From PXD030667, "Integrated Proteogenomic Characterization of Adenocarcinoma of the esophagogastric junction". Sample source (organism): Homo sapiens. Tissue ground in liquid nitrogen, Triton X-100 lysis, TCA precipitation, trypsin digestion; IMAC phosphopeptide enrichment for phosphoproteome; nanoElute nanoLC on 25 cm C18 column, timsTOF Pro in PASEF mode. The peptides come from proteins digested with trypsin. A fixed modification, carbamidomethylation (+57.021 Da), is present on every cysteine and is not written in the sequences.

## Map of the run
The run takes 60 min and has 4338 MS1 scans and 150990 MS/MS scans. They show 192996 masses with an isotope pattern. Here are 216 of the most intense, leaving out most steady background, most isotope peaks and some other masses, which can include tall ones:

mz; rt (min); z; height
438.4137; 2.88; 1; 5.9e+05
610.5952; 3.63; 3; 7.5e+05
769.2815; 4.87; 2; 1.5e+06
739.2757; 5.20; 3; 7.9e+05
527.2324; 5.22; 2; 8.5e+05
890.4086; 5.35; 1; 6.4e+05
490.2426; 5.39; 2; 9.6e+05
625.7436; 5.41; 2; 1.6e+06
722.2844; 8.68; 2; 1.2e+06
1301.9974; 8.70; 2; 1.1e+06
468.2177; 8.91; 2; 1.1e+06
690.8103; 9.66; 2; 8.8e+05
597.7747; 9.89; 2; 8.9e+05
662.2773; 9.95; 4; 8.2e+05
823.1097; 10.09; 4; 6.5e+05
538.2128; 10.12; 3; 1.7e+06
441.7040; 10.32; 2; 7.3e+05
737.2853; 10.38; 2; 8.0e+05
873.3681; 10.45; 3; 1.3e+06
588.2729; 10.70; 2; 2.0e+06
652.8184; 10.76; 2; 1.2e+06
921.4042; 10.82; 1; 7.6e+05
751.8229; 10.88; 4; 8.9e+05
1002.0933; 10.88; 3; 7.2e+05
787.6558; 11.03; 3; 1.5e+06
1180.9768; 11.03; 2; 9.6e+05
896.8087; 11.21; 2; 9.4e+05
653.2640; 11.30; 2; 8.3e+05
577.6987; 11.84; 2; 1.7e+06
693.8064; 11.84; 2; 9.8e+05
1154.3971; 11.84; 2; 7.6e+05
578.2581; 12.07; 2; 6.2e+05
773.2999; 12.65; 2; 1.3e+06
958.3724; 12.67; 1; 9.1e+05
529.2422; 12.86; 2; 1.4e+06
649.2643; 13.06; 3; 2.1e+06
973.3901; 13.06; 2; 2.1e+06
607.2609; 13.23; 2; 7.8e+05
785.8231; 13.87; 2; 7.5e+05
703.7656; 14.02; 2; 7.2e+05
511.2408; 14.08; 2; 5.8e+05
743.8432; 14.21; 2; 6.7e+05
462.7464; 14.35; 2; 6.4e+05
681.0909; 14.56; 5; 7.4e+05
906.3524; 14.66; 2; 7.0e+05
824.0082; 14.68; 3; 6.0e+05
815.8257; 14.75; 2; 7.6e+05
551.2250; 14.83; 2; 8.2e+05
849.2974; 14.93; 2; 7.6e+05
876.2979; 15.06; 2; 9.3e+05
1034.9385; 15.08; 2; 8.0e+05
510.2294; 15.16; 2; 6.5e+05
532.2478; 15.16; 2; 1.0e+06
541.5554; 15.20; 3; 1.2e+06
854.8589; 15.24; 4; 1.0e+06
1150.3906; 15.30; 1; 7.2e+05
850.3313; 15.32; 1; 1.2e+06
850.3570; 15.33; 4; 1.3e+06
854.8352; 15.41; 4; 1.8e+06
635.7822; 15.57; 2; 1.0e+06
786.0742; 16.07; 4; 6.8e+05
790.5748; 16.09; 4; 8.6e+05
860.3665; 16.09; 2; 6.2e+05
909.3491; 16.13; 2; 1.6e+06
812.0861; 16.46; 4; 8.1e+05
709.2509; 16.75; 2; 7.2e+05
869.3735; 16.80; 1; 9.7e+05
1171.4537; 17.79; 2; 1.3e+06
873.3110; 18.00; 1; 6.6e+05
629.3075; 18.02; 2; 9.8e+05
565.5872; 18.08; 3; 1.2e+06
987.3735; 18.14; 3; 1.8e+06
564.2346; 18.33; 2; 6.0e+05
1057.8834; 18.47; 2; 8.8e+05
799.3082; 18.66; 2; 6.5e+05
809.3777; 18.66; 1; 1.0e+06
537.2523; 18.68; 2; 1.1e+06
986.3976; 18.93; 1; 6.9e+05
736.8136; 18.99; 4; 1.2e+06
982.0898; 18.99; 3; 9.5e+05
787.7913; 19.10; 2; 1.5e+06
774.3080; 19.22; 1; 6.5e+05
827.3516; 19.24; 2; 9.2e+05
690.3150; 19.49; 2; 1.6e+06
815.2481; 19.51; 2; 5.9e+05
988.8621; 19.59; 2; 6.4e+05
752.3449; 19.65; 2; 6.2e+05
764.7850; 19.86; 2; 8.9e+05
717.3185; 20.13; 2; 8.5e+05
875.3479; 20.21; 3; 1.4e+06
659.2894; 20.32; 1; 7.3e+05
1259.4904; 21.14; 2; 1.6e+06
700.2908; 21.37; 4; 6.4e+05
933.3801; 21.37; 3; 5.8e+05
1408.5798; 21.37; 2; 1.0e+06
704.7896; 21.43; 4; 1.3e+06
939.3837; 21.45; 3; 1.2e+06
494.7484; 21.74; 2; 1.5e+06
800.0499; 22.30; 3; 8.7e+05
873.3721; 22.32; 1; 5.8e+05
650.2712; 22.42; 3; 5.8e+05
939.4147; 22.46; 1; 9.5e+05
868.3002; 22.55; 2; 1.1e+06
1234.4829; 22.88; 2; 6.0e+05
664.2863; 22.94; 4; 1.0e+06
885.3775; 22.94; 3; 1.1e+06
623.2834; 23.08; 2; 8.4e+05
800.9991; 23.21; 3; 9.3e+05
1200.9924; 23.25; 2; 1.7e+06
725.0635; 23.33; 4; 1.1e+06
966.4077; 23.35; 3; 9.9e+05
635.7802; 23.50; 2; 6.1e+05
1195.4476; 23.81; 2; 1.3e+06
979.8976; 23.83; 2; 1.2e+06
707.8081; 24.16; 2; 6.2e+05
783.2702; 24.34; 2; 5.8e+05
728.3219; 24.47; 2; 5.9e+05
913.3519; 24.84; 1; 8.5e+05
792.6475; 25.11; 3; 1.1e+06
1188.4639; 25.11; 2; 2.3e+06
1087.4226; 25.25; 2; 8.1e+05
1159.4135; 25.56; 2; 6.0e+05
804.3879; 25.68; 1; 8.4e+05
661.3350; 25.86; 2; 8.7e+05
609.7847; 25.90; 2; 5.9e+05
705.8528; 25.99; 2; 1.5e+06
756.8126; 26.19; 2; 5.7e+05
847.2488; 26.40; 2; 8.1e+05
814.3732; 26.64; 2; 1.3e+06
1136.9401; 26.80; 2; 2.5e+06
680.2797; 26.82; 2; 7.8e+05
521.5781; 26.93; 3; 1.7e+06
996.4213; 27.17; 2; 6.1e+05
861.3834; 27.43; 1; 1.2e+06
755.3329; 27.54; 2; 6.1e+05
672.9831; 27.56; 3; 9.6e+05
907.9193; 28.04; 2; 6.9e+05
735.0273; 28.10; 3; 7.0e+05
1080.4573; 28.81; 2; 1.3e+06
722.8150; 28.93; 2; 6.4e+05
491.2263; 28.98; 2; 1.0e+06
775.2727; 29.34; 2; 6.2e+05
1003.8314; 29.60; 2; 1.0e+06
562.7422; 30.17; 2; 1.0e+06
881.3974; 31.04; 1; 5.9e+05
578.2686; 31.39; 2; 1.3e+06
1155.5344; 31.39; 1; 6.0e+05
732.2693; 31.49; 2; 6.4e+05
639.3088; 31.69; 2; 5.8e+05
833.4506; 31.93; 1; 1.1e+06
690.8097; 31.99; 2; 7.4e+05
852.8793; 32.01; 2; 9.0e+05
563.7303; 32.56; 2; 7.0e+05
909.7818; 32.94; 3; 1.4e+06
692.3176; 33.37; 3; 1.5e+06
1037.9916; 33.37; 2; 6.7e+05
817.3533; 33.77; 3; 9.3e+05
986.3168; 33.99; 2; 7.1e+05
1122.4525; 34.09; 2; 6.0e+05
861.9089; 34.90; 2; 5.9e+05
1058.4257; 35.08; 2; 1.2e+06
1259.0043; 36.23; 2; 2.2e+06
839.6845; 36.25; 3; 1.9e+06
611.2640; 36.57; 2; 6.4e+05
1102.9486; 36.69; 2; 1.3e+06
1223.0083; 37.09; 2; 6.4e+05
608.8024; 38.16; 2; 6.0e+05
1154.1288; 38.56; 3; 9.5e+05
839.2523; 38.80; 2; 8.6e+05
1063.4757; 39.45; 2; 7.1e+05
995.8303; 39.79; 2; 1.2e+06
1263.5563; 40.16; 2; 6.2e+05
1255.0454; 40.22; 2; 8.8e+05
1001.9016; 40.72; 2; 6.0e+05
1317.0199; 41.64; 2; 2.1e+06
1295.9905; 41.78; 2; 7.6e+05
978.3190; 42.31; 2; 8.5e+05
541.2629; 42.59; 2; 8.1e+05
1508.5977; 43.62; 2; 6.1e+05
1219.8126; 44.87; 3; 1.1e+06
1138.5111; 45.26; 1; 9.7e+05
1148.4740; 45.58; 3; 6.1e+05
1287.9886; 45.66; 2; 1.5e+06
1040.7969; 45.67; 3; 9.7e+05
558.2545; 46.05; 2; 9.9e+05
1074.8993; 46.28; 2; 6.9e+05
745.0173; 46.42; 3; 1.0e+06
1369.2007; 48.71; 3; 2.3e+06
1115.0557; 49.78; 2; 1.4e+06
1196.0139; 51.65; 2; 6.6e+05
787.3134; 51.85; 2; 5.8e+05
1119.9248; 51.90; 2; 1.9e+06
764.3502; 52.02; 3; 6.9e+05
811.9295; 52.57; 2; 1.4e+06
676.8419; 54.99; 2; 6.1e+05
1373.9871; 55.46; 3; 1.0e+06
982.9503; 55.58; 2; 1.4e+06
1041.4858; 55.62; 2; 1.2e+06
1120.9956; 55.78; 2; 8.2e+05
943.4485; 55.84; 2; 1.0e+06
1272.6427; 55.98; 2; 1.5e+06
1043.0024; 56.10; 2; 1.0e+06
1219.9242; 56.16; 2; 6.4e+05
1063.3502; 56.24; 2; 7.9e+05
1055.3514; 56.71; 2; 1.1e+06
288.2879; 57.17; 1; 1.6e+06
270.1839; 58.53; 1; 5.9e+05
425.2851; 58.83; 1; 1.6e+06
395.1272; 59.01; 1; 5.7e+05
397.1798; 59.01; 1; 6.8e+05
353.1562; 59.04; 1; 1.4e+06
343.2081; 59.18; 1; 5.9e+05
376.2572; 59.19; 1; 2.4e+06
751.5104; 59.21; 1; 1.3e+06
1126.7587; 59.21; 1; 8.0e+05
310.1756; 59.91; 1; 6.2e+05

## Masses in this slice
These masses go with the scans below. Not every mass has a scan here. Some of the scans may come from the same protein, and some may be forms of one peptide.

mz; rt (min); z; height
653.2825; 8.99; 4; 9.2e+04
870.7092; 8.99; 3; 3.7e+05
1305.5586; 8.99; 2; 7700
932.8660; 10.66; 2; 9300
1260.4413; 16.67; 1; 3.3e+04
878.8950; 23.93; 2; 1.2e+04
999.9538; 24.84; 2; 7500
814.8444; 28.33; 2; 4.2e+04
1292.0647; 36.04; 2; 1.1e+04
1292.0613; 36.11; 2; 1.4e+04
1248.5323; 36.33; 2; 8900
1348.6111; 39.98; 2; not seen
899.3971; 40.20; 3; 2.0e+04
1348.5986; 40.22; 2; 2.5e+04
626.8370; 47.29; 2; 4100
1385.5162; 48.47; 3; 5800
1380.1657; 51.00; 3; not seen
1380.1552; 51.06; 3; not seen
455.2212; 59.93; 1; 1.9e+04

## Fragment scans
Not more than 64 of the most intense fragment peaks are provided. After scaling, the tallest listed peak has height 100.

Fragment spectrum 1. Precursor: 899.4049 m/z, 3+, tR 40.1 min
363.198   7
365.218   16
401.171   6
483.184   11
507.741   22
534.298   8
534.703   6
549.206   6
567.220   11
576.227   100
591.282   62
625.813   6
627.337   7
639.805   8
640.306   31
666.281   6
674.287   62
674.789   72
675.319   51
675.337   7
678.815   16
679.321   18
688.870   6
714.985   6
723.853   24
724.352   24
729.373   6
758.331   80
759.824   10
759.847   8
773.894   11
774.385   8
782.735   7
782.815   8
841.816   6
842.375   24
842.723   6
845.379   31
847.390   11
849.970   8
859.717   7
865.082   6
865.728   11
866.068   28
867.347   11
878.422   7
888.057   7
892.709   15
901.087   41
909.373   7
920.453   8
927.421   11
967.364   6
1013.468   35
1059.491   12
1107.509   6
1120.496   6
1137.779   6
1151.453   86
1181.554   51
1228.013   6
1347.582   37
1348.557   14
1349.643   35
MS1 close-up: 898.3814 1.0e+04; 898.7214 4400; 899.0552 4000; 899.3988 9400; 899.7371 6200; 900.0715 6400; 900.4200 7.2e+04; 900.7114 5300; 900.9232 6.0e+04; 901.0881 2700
Top hit: LSTT[Phospho]PPPAPAPAPAPVPSTDECEDAK [about even] / LS[Phospho]TTPPPAPAPAPAPVPSTDECEDAK [less likely] / LST[Phospho]TPPPAPAPAPAPVPSTDECEDAK [less likely]
These differ only in where the modification sits.
Source protein: Isoform 2 of AP-3 complex subunit delta-1 (AP3D1, O14617-2)
Labelled peaks for the first candidate: y10^2 (576.23); y10 (1151.45); y14^2 (758.33); y12^2+i (674.79); y12^2 (674.29); b12 (1181.55); y12 (1347.58); b10 (1013.47); b14 (1349.64); b8 (845.38); y16^2 (842.38); internal-PAPV (365.22); b4 (483.18); y10-H2O^2 (567.22); y8 (967.36); y22^2 (1107.51)

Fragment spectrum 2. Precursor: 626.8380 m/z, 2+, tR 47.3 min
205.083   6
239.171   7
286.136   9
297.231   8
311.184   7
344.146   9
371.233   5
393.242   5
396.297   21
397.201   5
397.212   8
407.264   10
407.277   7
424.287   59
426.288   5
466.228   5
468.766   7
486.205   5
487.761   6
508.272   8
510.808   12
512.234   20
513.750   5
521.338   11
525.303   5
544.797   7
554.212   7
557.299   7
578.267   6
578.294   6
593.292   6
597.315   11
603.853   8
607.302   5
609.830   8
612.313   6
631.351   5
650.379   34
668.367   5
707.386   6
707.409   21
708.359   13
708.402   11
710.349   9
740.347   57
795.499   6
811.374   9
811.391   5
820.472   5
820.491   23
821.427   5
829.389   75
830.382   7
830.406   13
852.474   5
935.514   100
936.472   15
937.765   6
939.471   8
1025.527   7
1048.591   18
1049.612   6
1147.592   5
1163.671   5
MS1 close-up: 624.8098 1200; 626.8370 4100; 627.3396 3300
Top hit: KVPVPEGLDLDA [almost certain]
Source protein: Isoform 2 of AP-3 complex subunit delta-1 (AP3D1, O14617-2) (or a close relative)
Labelled peaks: b9 (935.51); y8 (829.39); b4 (424.29); b6 (650.38); b8 (820.49); b7 (707.41); a4 (396.30); internal-PEGLD (512.23); b10 (1048.59); b5 (521.34); b4-NH3 (407.26); internal-GLD (286.14); a3 (297.23); y10 (1025.53); y2 (205.08); y8-H2O (811.39)

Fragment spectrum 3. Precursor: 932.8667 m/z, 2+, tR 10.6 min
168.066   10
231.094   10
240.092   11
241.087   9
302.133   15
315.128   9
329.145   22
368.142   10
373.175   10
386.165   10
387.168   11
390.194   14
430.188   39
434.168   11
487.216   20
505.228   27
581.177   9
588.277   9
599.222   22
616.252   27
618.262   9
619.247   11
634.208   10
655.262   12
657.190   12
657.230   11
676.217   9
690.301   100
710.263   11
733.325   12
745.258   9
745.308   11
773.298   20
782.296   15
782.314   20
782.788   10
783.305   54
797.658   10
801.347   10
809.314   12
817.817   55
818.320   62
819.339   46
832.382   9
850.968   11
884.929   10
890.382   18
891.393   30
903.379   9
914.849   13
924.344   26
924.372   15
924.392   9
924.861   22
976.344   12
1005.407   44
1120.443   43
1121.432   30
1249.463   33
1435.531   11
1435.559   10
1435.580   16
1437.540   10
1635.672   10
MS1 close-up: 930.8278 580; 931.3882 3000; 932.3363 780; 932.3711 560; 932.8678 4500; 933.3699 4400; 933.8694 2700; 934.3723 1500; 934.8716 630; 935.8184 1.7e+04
Top hit: TEAQGEEDDAEGQDQDK [almost certain]
Source protein: Isoform 2 of AP-3 complex subunit delta-1 (AP3D1, O14617-2) (or a close relative)
Labelled peaks: y6 (690.30); y15^2+i (818.32); y15^2 (817.82); y7 (819.34); y9 (1005.41); y10 (1120.44); b4 (430.19); y11 (1249.46); y4 (505.23); b6 (616.25); p-NH3^2 (924.34); internal-EAQ (329.15); b6-NH3 (599.22); b5 (487.22); y14-H2O^2 (773.30); y14^2 (782.31); y8 (890.38); b3 (302.13); y3 (390.19); y15-NH3^2 (809.31); b7 (745.31); y3-NH3 (373.18); internal-EAQG (386.17); b2 (231.09); y7-H2O (801.35); y13 (1435.56); internal-QGE (315.13)

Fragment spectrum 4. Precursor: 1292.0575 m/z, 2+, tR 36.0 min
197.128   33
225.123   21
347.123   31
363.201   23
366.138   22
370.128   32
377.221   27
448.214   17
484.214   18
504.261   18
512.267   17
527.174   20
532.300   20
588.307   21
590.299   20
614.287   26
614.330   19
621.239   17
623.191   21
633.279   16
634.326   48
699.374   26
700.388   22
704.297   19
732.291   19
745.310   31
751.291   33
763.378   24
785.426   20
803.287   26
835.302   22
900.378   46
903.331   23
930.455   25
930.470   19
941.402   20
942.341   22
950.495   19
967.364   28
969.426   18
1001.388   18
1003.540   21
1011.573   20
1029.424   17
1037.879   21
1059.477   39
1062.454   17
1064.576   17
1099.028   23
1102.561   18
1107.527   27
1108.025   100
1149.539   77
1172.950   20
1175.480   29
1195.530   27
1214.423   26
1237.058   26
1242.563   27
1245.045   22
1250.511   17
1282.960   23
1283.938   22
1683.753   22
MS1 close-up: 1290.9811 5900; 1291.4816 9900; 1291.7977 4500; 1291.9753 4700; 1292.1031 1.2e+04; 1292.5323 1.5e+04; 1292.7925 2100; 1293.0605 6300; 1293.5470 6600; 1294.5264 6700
Top hit: S[Phospho]TTPPPAPAPAPAPVPSTDECEDAK [less likely]
Source protein: Isoform 2 of AP-3 complex subunit delta-1 (AP3D1, O14617-2), if the peptide is right
Labelled peaks: y23-NH3^2 (1149.54); b7-H3PO4 (634.33); b9 (900.38); y6 (751.29); y8 (967.36); y22^2 (1107.53); internal-PPPA (363.20); y22-NH3^2 (1099.03); y16 (1683.75); b7 (732.29); a7 (704.30); y11 (1250.51)

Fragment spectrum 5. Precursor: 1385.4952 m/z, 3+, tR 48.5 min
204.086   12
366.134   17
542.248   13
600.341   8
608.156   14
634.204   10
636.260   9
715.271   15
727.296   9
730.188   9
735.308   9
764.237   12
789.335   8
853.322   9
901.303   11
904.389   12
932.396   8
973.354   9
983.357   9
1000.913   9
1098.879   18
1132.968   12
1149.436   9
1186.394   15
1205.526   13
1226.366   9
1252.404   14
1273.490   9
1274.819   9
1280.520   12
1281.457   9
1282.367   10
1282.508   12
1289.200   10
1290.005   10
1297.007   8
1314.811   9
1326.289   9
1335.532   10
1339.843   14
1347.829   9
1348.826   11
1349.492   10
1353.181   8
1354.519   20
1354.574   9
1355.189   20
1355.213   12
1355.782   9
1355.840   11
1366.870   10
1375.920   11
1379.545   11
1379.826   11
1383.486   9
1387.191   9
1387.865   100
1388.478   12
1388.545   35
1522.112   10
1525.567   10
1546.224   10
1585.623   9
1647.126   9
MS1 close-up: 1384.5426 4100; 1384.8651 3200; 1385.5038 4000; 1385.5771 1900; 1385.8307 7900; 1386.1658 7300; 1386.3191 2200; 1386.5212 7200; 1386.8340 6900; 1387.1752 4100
Top hit: EDEDGM[Oxidation]ANEDELDNTYTGS[Phospho]GDEDALS[Phospho]EEDDELGEAAK [less likely] / EDEDGM[Oxidation]ANEDELDNTYT[Phospho]GSGDEDALS[Phospho]EEDDELGEAAK [less likely] / EDEDGM[Oxidation]ANEDELDNT[Phospho]YTGSGDEDALS[Phospho]EEDDELGEAAK [less likely] / EDEDGM[Oxidation]ANEDELDNTY[Phospho]TGSGDEDALS[Phospho]EEDDELGEAAK [less likely]
These differ only in where the modification sits.
Source protein: Terminal uridylyltransferase 7 (TUT7, Q5VYS8), if the peptide is right
Labelled peaks for the first candidate: y12-H2O (1354.52); y20^2 (1098.88); y11 (1205.53); b7 (764.24); p-NH3^3 (1379.83); y28-H3PO4^2 (1525.57); y21^2 (1149.44); y23^2 (1281.46); y30-H3PO4^2 (1647.13)

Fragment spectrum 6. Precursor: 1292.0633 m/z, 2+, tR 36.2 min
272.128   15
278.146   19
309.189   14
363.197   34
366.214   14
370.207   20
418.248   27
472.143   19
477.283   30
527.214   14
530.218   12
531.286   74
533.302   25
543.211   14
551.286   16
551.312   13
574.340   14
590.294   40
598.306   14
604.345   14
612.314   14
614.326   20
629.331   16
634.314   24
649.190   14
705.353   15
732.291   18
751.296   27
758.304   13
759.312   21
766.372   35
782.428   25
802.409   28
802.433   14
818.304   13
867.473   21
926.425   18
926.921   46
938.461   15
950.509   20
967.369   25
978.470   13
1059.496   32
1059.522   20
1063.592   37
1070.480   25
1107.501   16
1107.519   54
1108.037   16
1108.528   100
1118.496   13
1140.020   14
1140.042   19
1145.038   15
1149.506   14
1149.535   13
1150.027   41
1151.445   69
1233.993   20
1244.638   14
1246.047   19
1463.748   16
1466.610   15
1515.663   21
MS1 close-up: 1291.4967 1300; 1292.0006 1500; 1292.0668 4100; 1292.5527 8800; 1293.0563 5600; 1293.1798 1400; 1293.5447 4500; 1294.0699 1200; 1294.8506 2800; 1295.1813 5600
Top hit: S[Phospho]TTPPPAPAPAPAPVPSTDECEDAK [more likely than not] / STT[Phospho]PPPAPAPAPAPVPSTDECEDAK [less likely]
These differ only in where the modification sits.
Source protein: Isoform 2 of AP-3 complex subunit delta-1 (AP3D1, O14617-2)
Labelled peaks for the first candidate: y10 (1151.45); y22^2 (1107.52); b9-H3PO4 (802.41); y6 (751.30); y8 (967.37); b7-H3PO4 (634.31); y14 (1515.66); y18^2 (926.43); b7 (732.29); b3-H3PO4 (272.13); y23-NH3^2 (1149.54)

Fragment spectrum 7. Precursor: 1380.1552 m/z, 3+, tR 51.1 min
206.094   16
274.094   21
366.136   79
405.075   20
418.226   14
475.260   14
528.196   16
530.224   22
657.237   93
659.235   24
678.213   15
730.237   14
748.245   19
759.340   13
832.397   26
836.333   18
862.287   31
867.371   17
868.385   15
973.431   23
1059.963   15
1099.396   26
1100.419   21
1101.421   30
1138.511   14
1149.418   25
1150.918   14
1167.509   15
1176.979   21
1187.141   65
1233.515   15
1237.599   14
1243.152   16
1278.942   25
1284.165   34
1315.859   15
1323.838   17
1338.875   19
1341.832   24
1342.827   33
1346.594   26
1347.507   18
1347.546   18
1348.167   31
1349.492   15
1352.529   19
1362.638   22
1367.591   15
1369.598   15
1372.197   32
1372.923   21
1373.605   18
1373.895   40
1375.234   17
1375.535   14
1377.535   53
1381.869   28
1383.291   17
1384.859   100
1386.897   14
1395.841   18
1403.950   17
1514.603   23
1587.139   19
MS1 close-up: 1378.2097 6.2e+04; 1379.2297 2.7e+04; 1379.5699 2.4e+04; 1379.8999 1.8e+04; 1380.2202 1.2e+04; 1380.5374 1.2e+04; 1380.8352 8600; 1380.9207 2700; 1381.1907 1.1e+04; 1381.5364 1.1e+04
Top hit: EDEDGMANEDELDNTYTGS[Phospho]GDEDALS[Phospho]EEDDELGEAAK [less likely] / EDEDGMANEDELDNTYT[Phospho]GSGDEDALS[Phospho]EEDDELGEAAK [less likely]
These differ only in where the modification sits.
Source protein: Terminal uridylyltransferase 7 (TUT7, Q5VYS8), if the peptide is right
Labelled peaks for the first candidate: b8 (862.29); y8 (832.40); y21^2 (1149.42); y10-NH3^2 (530.22); y21-H3PO4^2 (1100.42); b7 (748.25); p-H3PO4^3 (1347.51); y15^2 (836.33); y5 (475.26); y4 (418.23); b7-H2O (730.24)

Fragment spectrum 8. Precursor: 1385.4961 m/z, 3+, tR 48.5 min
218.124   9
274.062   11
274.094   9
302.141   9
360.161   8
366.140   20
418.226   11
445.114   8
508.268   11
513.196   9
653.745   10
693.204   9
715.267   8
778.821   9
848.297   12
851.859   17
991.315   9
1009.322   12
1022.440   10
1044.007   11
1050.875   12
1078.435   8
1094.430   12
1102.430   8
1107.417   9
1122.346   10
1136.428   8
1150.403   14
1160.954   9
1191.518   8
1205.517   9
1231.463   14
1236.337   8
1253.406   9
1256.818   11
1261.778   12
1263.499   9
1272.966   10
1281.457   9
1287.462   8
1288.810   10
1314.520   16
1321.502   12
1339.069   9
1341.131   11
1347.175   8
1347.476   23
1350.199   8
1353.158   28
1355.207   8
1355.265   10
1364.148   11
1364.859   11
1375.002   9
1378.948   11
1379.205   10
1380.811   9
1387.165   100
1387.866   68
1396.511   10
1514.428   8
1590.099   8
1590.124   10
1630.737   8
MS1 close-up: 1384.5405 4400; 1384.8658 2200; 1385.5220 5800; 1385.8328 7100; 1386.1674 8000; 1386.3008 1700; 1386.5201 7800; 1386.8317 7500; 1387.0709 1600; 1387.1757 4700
Top hit: EDEDGM[Oxidation]ANEDELDNTYTGS[Phospho]GDEDALS[Phospho]EEDDELGEAAK [less likely] / EDEDGM[Oxidation]ANEDELDNTY[Phospho]TGSGDEDALS[Phospho]EEDDELGEAAK [less likely] / EDEDGM[Oxidation]ANEDELDNTYT[Phospho]GSGDEDALS[Phospho]EEDDELGEAAK [less likely] / EDEDGM[Oxidation]ANEDELDNT[Phospho]YTGSGDEDALS[Phospho]EEDDELGEAAK [less likely]
These differ only in where the modification sits.
Source protein: Terminal uridylyltransferase 7 (TUT7, Q5VYS8), if the peptide is right
Labelled peaks for the first candidate: b12-NH3 (1347.48); y16-H3PO4^2 (851.86); y4 (418.23); b10 (1122.35); y29-H3PO4^2 (1590.12); y23-NH3^2 (1272.97); y23^2 (1281.46); b6 (693.20); y14^2 (778.82); y11 (1205.52)

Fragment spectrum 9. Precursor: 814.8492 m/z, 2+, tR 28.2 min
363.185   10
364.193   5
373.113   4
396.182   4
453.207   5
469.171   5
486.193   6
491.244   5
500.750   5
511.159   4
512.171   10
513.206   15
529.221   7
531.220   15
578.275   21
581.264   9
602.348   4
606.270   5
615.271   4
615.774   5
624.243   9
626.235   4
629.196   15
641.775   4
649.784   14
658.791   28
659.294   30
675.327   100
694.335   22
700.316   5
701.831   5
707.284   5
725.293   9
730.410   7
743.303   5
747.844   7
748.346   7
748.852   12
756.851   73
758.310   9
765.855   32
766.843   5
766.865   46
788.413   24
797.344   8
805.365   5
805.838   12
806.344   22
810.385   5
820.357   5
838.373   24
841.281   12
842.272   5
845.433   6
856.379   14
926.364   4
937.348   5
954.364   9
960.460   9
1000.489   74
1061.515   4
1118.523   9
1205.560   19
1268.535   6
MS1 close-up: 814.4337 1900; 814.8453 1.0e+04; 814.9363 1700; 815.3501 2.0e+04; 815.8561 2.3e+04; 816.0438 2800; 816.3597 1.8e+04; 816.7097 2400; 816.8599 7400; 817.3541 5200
Top hit: LTSS[Phospho]CPDLPSQTDK [more likely than not] / LTS[Phospho]SCPDLPSQTDK [less likely]
These differ only in where the modification sits.
Source protein: Syntaxin-17 (STX17, P56962)
Labelled peaks for the first candidate: y6 (675.33); y9 (1000.49); p-H3PO4^2 (765.86); y12-H3PO4^2+i (659.29); y12-H3PO4^2 (658.79); y7 (788.41); p-NH3^2 (806.34); y5 (578.28); b5-H3PO4 (531.22); b5 (629.20); b8-H3PO4 (856.38); b7 (841.28); p-H2O^2 (805.84); y3 (363.19); b8 (954.36); y13^2 (758.31); internal-PSQTD (529.22); b4 (469.17); y11-H3PO4^2+i (615.77); b7-H3PO4 (743.30); y4 (491.24); y9^2 (500.75); y11-H3PO4^2 (615.27); a8 (926.36)

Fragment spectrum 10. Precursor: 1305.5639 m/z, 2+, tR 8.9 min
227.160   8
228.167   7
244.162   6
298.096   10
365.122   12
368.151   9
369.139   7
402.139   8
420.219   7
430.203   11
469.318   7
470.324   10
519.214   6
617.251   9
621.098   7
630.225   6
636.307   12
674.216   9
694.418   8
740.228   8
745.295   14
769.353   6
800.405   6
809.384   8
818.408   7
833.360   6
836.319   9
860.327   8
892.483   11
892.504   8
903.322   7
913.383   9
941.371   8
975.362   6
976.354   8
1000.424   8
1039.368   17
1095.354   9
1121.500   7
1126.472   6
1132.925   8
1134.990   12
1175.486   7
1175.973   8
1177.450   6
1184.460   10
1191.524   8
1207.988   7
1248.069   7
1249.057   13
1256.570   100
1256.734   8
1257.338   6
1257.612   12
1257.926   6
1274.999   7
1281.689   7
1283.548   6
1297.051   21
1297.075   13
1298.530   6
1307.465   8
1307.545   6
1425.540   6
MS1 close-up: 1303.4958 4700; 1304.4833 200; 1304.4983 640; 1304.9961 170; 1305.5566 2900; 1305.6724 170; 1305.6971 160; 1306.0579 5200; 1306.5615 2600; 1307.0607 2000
Top hit: TEAQGEEDDAEGQDQDKKS[Phospho]PKPK [highly likely]
Source protein: Isoform 2 of AP-3 complex subunit delta-1 (AP3D1, O14617-2) (or a close relative)
Labelled peaks: p-H3PO4^2 (1256.57); p-NH3^2 (1297.05); b7 (745.30); b21-H3PO4^2 (1134.99); y5 (636.31); y14-H2O^2 (809.38); b8 (860.33); y7 (892.50); y4 (469.32); b21-NH3^2 (1175.49); b9 (975.36); y2 (244.16)

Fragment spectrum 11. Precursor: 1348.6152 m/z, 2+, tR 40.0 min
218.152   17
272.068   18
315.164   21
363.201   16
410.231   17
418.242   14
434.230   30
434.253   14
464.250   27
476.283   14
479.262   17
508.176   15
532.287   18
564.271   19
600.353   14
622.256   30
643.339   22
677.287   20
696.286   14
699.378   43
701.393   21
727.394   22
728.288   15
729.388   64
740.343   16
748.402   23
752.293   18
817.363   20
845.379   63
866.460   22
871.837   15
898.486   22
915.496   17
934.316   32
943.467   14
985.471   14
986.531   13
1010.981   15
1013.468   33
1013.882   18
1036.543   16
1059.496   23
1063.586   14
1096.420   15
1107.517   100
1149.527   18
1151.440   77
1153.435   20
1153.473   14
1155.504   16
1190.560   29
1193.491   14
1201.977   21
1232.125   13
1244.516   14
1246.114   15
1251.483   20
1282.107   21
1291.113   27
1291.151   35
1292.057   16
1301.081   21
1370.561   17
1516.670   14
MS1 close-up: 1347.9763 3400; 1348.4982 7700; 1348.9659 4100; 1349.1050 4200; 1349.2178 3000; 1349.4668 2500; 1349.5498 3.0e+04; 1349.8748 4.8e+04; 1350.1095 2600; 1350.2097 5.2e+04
Top hit: LSTT[Phospho]PPPAPAPAPAPVPSTDECEDAK [less likely] / LS[Phospho]TTPPPAPAPAPAPVPSTDECEDAK [less likely]
These differ only in where the modification sits.
Source protein: Isoform 2 of AP-3 complex subunit delta-1 (AP3D1, O14617-2), if the peptide is right
Labelled peaks for the first candidate: y22^2 (1107.52); y10 (1151.44); b8 (845.38); b10 (1013.47); y5 (622.26); y3-H2O (315.16); b6 (677.29); b10-H3PO4 (915.50); y2 (218.15); y25^2 (1292.06); internal-PPPA (363.20); a10 (985.47)

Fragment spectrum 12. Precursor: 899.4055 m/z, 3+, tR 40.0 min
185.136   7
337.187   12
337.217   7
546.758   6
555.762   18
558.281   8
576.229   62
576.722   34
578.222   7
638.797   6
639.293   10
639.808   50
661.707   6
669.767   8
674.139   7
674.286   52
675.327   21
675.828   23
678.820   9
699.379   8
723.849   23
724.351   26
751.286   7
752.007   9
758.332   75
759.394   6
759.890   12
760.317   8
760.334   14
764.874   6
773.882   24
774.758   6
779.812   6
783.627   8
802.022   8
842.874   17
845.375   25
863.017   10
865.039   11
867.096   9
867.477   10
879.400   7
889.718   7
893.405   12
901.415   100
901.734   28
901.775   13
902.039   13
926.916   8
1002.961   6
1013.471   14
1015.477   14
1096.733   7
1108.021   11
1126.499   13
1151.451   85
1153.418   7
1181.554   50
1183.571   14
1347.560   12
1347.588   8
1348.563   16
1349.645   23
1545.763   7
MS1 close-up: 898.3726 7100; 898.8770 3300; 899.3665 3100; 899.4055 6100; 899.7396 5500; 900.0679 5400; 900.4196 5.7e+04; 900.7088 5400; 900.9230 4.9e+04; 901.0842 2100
Top hit: LSTT[Phospho]PPPAPAPAPAPVPSTDECEDAK [about even] / LS[Phospho]TTPPPAPAPAPAPVPSTDECEDAK [less likely] / LST[Phospho]TPPPAPAPAPAPVPSTDECEDAK [less likely]
These differ only in where the modification sits.
Source protein: Isoform 2 of AP-3 complex subunit delta-1 (AP3D1, O14617-2), if the peptide is right
Labelled peaks for the first candidate: y10 (1151.45); y14^2 (758.33); y10^2 (576.23); y12^2 (674.29); b12 (1181.55); b8 (845.38); b14 (1349.65); y12+i (1348.56); b10 (1013.47); p-H2O^3 (893.41); y12 (1347.56); internal-PAPA (337.19); y6 (751.29); b16 (1545.76)

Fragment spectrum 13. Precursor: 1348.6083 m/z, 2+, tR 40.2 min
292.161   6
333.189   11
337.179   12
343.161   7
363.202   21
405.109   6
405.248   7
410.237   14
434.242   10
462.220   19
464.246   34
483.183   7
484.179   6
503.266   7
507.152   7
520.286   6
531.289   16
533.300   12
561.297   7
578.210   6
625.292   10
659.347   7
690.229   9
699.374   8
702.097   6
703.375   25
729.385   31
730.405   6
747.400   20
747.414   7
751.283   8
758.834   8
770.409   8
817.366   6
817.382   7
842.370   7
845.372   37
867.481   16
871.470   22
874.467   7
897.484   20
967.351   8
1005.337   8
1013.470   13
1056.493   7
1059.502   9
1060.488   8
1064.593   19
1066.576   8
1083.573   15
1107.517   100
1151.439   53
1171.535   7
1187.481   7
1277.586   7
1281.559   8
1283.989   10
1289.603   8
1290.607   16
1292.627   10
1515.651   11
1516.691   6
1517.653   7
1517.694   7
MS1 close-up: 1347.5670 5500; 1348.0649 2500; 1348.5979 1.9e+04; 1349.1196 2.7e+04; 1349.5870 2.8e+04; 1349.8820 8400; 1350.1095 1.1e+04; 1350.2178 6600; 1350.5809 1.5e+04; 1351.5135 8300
Top hit: LSTT[Phospho]PPPAPAPAPAPVPSTDECEDAK [about even] / LS[Phospho]TTPPPAPAPAPAPVPSTDECEDAK [less likely] / LST[Phospho]TPPPAPAPAPAPVPSTDECEDAK [less likely]
These differ only in where the modification sits.
Source protein: Isoform 2 of AP-3 complex subunit delta-1 (AP3D1, O14617-2)
Labelled peaks for the first candidate: y22^2 (1107.52); y10 (1151.44); b8 (845.37); internal-PPPA (363.20); b8-H3PO4 (747.40); y4 (462.22); internal-PPPAPA (531.29); b12-H3PO4 (1083.57); b10 (1013.47); internal-PAPAPV (533.30); y14 (1515.65); internal-PSTDEC (690.23); y8 (967.35); y6 (751.28); a8 (817.38); y16^2 (842.37); b4 (483.18); internal-PPP (292.16)

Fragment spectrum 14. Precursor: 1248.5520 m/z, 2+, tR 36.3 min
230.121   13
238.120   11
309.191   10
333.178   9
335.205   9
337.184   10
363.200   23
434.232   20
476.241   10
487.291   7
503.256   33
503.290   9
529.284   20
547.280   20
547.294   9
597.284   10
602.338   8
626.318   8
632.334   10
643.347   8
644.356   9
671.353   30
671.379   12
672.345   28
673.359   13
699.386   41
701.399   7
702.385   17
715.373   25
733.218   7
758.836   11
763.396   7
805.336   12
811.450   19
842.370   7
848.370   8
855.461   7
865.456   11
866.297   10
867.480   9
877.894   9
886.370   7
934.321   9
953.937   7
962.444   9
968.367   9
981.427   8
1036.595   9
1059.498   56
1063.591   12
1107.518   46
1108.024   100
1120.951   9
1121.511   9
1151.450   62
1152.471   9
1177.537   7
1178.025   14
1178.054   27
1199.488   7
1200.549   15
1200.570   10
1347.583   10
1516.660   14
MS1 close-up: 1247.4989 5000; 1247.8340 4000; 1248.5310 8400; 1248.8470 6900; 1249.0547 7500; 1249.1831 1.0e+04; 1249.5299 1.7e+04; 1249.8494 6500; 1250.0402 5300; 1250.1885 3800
Top hit: T[Phospho]TPPPAPAPAPAPVPSTDECEDAK [more likely than not] / TT[Phospho]PPPAPAPAPAPVPSTDECEDAK [less likely]
These differ only in where the modification sits.
Source protein: Isoform 2 of AP-3 complex subunit delta-1 (AP3D1, O14617-2)
Labelled peaks for the first candidate: y22^2+i (1108.02); y10 (1151.45); y22^2 (1107.52); b8-H3PO4 (715.37); y12 (1347.58); b5-H3PO4 (476.24); y3 (333.18); b6-H3PO4 (547.29); y17^2 (877.89); b10 (981.43); y16^2 (842.37)

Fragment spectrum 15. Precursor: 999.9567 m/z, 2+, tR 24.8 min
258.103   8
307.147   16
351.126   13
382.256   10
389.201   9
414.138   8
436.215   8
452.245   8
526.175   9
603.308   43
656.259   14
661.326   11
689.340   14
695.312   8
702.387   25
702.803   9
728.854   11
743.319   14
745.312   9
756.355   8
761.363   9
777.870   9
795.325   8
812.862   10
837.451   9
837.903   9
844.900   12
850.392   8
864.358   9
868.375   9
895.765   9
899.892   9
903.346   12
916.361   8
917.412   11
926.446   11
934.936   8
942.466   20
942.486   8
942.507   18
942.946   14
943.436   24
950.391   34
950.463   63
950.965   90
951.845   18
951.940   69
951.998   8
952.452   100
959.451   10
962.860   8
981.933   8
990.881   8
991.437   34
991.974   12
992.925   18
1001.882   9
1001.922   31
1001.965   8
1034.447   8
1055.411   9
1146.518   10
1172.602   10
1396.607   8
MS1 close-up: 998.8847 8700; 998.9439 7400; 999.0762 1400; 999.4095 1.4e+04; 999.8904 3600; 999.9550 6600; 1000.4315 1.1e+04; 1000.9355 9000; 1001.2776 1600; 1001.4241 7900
Top hit: NTETSKS[Phospho]PEKDVPMVEK [more likely than not]
Source protein: Isoform 2 of AP-3 complex subunit delta-1 (AP3D1, O14617-2) (or a close relative), if the peptide is right
Labelled peaks: p-H3PO4^2 (950.97); y5 (603.31); p-NH3^2 (991.44); y6 (702.39); y16^2 (942.95); b6 (661.33); b14^2 (812.86); b12 (1396.61)

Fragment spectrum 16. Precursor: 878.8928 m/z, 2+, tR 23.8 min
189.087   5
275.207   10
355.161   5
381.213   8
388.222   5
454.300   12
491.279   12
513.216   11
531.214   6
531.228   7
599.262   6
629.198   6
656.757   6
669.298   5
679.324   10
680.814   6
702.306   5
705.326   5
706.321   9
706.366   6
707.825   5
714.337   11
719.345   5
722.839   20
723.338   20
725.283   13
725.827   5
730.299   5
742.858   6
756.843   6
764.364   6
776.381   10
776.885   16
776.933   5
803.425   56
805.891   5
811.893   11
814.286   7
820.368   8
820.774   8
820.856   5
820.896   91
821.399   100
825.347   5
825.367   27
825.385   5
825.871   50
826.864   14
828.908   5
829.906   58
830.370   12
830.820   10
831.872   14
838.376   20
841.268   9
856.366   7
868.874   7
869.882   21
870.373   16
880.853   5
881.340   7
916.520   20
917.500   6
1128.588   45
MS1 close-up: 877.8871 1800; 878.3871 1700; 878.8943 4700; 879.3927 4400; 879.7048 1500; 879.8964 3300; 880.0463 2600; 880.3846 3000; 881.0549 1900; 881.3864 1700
Top hit: LTSS[Phospho]CPDLPSQTDKK [more likely than not] / LTS[Phospho]SCPDLPSQTDKK [less likely]
These differ only in where the modification sits.
Source protein: Syntaxin-17 (STX17, P56962)
Labelled peaks for the first candidate: p-H3PO4^2 (829.91); y7 (803.43); y10 (1128.59); p-H2O^2 (869.88); y13-H3PO4^2+i (723.34); y8 (916.52); y13-H3PO4^2 (722.84); p-NH3^2 (870.37); y4 (491.28); y2 (275.21); y12-H3PO4^2 (679.32); b7 (841.27); b5-H3PO4 (531.23); b14-H3PO4^2 (756.84); y6 (706.37); b5 (629.20)

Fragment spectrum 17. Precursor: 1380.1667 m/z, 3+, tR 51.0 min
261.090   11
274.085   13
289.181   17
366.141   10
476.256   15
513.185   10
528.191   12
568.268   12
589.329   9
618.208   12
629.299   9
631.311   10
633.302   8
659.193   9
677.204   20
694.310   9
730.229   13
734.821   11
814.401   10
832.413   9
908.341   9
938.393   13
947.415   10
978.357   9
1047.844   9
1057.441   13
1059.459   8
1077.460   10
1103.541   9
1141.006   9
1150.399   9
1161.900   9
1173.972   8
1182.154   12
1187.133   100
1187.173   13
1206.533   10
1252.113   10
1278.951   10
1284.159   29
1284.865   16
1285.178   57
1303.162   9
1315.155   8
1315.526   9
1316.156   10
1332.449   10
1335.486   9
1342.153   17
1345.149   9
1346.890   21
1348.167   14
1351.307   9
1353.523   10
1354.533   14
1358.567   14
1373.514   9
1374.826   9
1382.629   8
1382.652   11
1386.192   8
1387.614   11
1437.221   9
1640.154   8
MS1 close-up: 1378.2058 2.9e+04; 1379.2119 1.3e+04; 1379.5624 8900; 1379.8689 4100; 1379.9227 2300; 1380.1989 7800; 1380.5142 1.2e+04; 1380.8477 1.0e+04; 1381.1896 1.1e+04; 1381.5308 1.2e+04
Top hit: EDEDGMANEDELDNTYTGS[Phospho]GDEDALS[Phospho]EEDDELGEAAK [less likely] / EDEDGMANEDELDNT[Phospho]YTGSGDEDALS[Phospho]EEDDELGEAAK [less likely] / EDEDGMANEDELDNTYT[Phospho]GSGDEDALS[Phospho]EEDDELGEAAK [less likely] / EDEDGMANEDELDNTY[Phospho]TGSGDEDALS[Phospho]EEDDELGEAAK [less likely]
These differ only in where the modification sits.
Source protein: Terminal uridylyltransferase 7 (TUT7, Q5VYS8), if the peptide is right
Labelled peaks for the first candidate: b6 (677.20); b7-H2O (730.23); y13-H3PO4 (1387.61); y9 (947.42); y8-H2O (814.40); y18-NH3^2 (978.36); y13-H3PO4^2 (694.31); y8 (832.41); b6-H2O (659.19); y10-NH3 (1059.46)

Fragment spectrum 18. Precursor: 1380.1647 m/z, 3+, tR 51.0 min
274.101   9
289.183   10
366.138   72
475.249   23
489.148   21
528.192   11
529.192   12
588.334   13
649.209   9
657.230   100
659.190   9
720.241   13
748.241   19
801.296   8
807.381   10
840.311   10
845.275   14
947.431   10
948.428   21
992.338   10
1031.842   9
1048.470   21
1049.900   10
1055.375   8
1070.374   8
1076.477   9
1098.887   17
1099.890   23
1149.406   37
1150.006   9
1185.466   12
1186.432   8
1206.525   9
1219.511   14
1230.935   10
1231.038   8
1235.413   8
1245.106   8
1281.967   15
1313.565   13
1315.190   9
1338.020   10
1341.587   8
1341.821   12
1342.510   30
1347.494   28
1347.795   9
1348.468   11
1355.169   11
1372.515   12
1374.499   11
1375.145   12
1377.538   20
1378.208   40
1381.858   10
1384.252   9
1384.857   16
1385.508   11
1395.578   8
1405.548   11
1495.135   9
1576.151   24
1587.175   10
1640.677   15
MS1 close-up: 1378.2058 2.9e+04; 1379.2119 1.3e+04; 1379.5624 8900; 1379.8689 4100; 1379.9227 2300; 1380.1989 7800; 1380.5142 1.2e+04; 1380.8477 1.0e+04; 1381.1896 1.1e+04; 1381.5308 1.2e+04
Top hit: EDEDGMANEDELDNTYTGS[Phospho]GDEDALS[Phospho]EEDDELGEAAK [highly likely]
Source protein: Terminal uridylyltransferase 7 (TUT7, Q5VYS8)
Labelled peaks: y21^2 (1149.41); p-H3PO4^3 (1347.49); y5 (475.25); b4 (489.15); b7 (748.24); y20^2 (1098.89); b8-NH3 (845.28); y6 (588.33); y12 (1372.52); p-NH3^3 (1374.50); b12 (1348.47); y22^2 (1230.94); y3 (289.18); y20-H3PO4^2 (1049.90); y9 (947.43); b6-H2O (659.19); y10 (1076.48); y19^2 (1070.37); b11 (1235.41)

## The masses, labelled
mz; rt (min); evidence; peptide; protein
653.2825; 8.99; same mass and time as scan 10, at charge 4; TEAQGEEDDAEGQDQDKKS[Phospho]PKPK; AP3D1 (or a close relative)
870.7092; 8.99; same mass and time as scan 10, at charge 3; TEAQGEEDDAEGQDQDKKS[Phospho]PKPK; AP3D1 (or a close relative)
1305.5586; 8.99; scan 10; TEAQGEEDDAEGQDQDKKS[Phospho]PKPK; AP3D1 (or a close relative)
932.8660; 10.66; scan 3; TEAQGEEDDAEGQDQDK; AP3D1 (or a close relative)
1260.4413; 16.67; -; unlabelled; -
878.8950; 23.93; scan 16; LTSS[Phospho]CPDLPSQTDKK (site uncertain); STX17
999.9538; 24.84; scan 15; NTETSKS[Phospho]PEKDVPMVEK (uncertain); AP3D1 (or a close relative), if the peptide is right
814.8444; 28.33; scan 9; LTSS[Phospho]CPDLPSQTDK (site uncertain); STX17
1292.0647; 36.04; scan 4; S[Phospho]TTPPPAPAPAPAPVPSTDECEDAK (only a guess); AP3D1, if the peptide is right
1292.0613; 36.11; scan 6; S[Phospho]TTPPPAPAPAPAPVPSTDECEDAK (site uncertain); AP3D1
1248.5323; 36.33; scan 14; T[Phospho]TPPPAPAPAPAPVPSTDECEDAK (site uncertain); AP3D1
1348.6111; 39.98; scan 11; LSTT[Phospho]PPPAPAPAPAPVPSTDECEDAK (only a guess); AP3D1, if the peptide is right
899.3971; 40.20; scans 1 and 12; LSTT[Phospho]PPPAPAPAPAPVPSTDECEDAK (site uncertain); AP3D1
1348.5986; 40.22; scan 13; LSTT[Phospho]PPPAPAPAPAPVPSTDECEDAK (site uncertain); AP3D1
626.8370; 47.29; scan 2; KVPVPEGLDLDA; AP3D1 (or a close relative)
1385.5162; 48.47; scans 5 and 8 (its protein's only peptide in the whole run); EDEDGM[Oxidation]ANEDELDNTYTGS[Phospho]GDEDALS[Phospho]EEDDELGEAAK (only a guess); TUT7, if the peptide is right (rests on one peptide)
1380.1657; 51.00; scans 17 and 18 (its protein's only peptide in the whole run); EDEDGMANEDELDNTYTGS[Phospho]GDEDALS[Phospho]EEDDELGEAAK; TUT7 (rests on one peptide)
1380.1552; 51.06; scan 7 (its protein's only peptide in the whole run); EDEDGMANEDELDNTYTGS[Phospho]GDEDALS[Phospho]EEDDELGEAAK (only a guess); TUT7, if the peptide is right (rests on one peptide)
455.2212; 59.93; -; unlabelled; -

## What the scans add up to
- Scans 1, 2, 3, 6, 10, 13 and 14: 6 peptides of Isoform 2 of AP-3 complex subunit delta-1 (AP3D1, O14617-2). These scans cover residues 523-534 and 784-832 of its 1112 residues. 3 of the peptides could also come from a close relative. Scans 4, 11, 12 and 15 may belong here too.
- Scans 9 and 16: 2 peptides of Syntaxin-17 (STX17, P56962). These scans cover residues 286-300 of its 302 residues.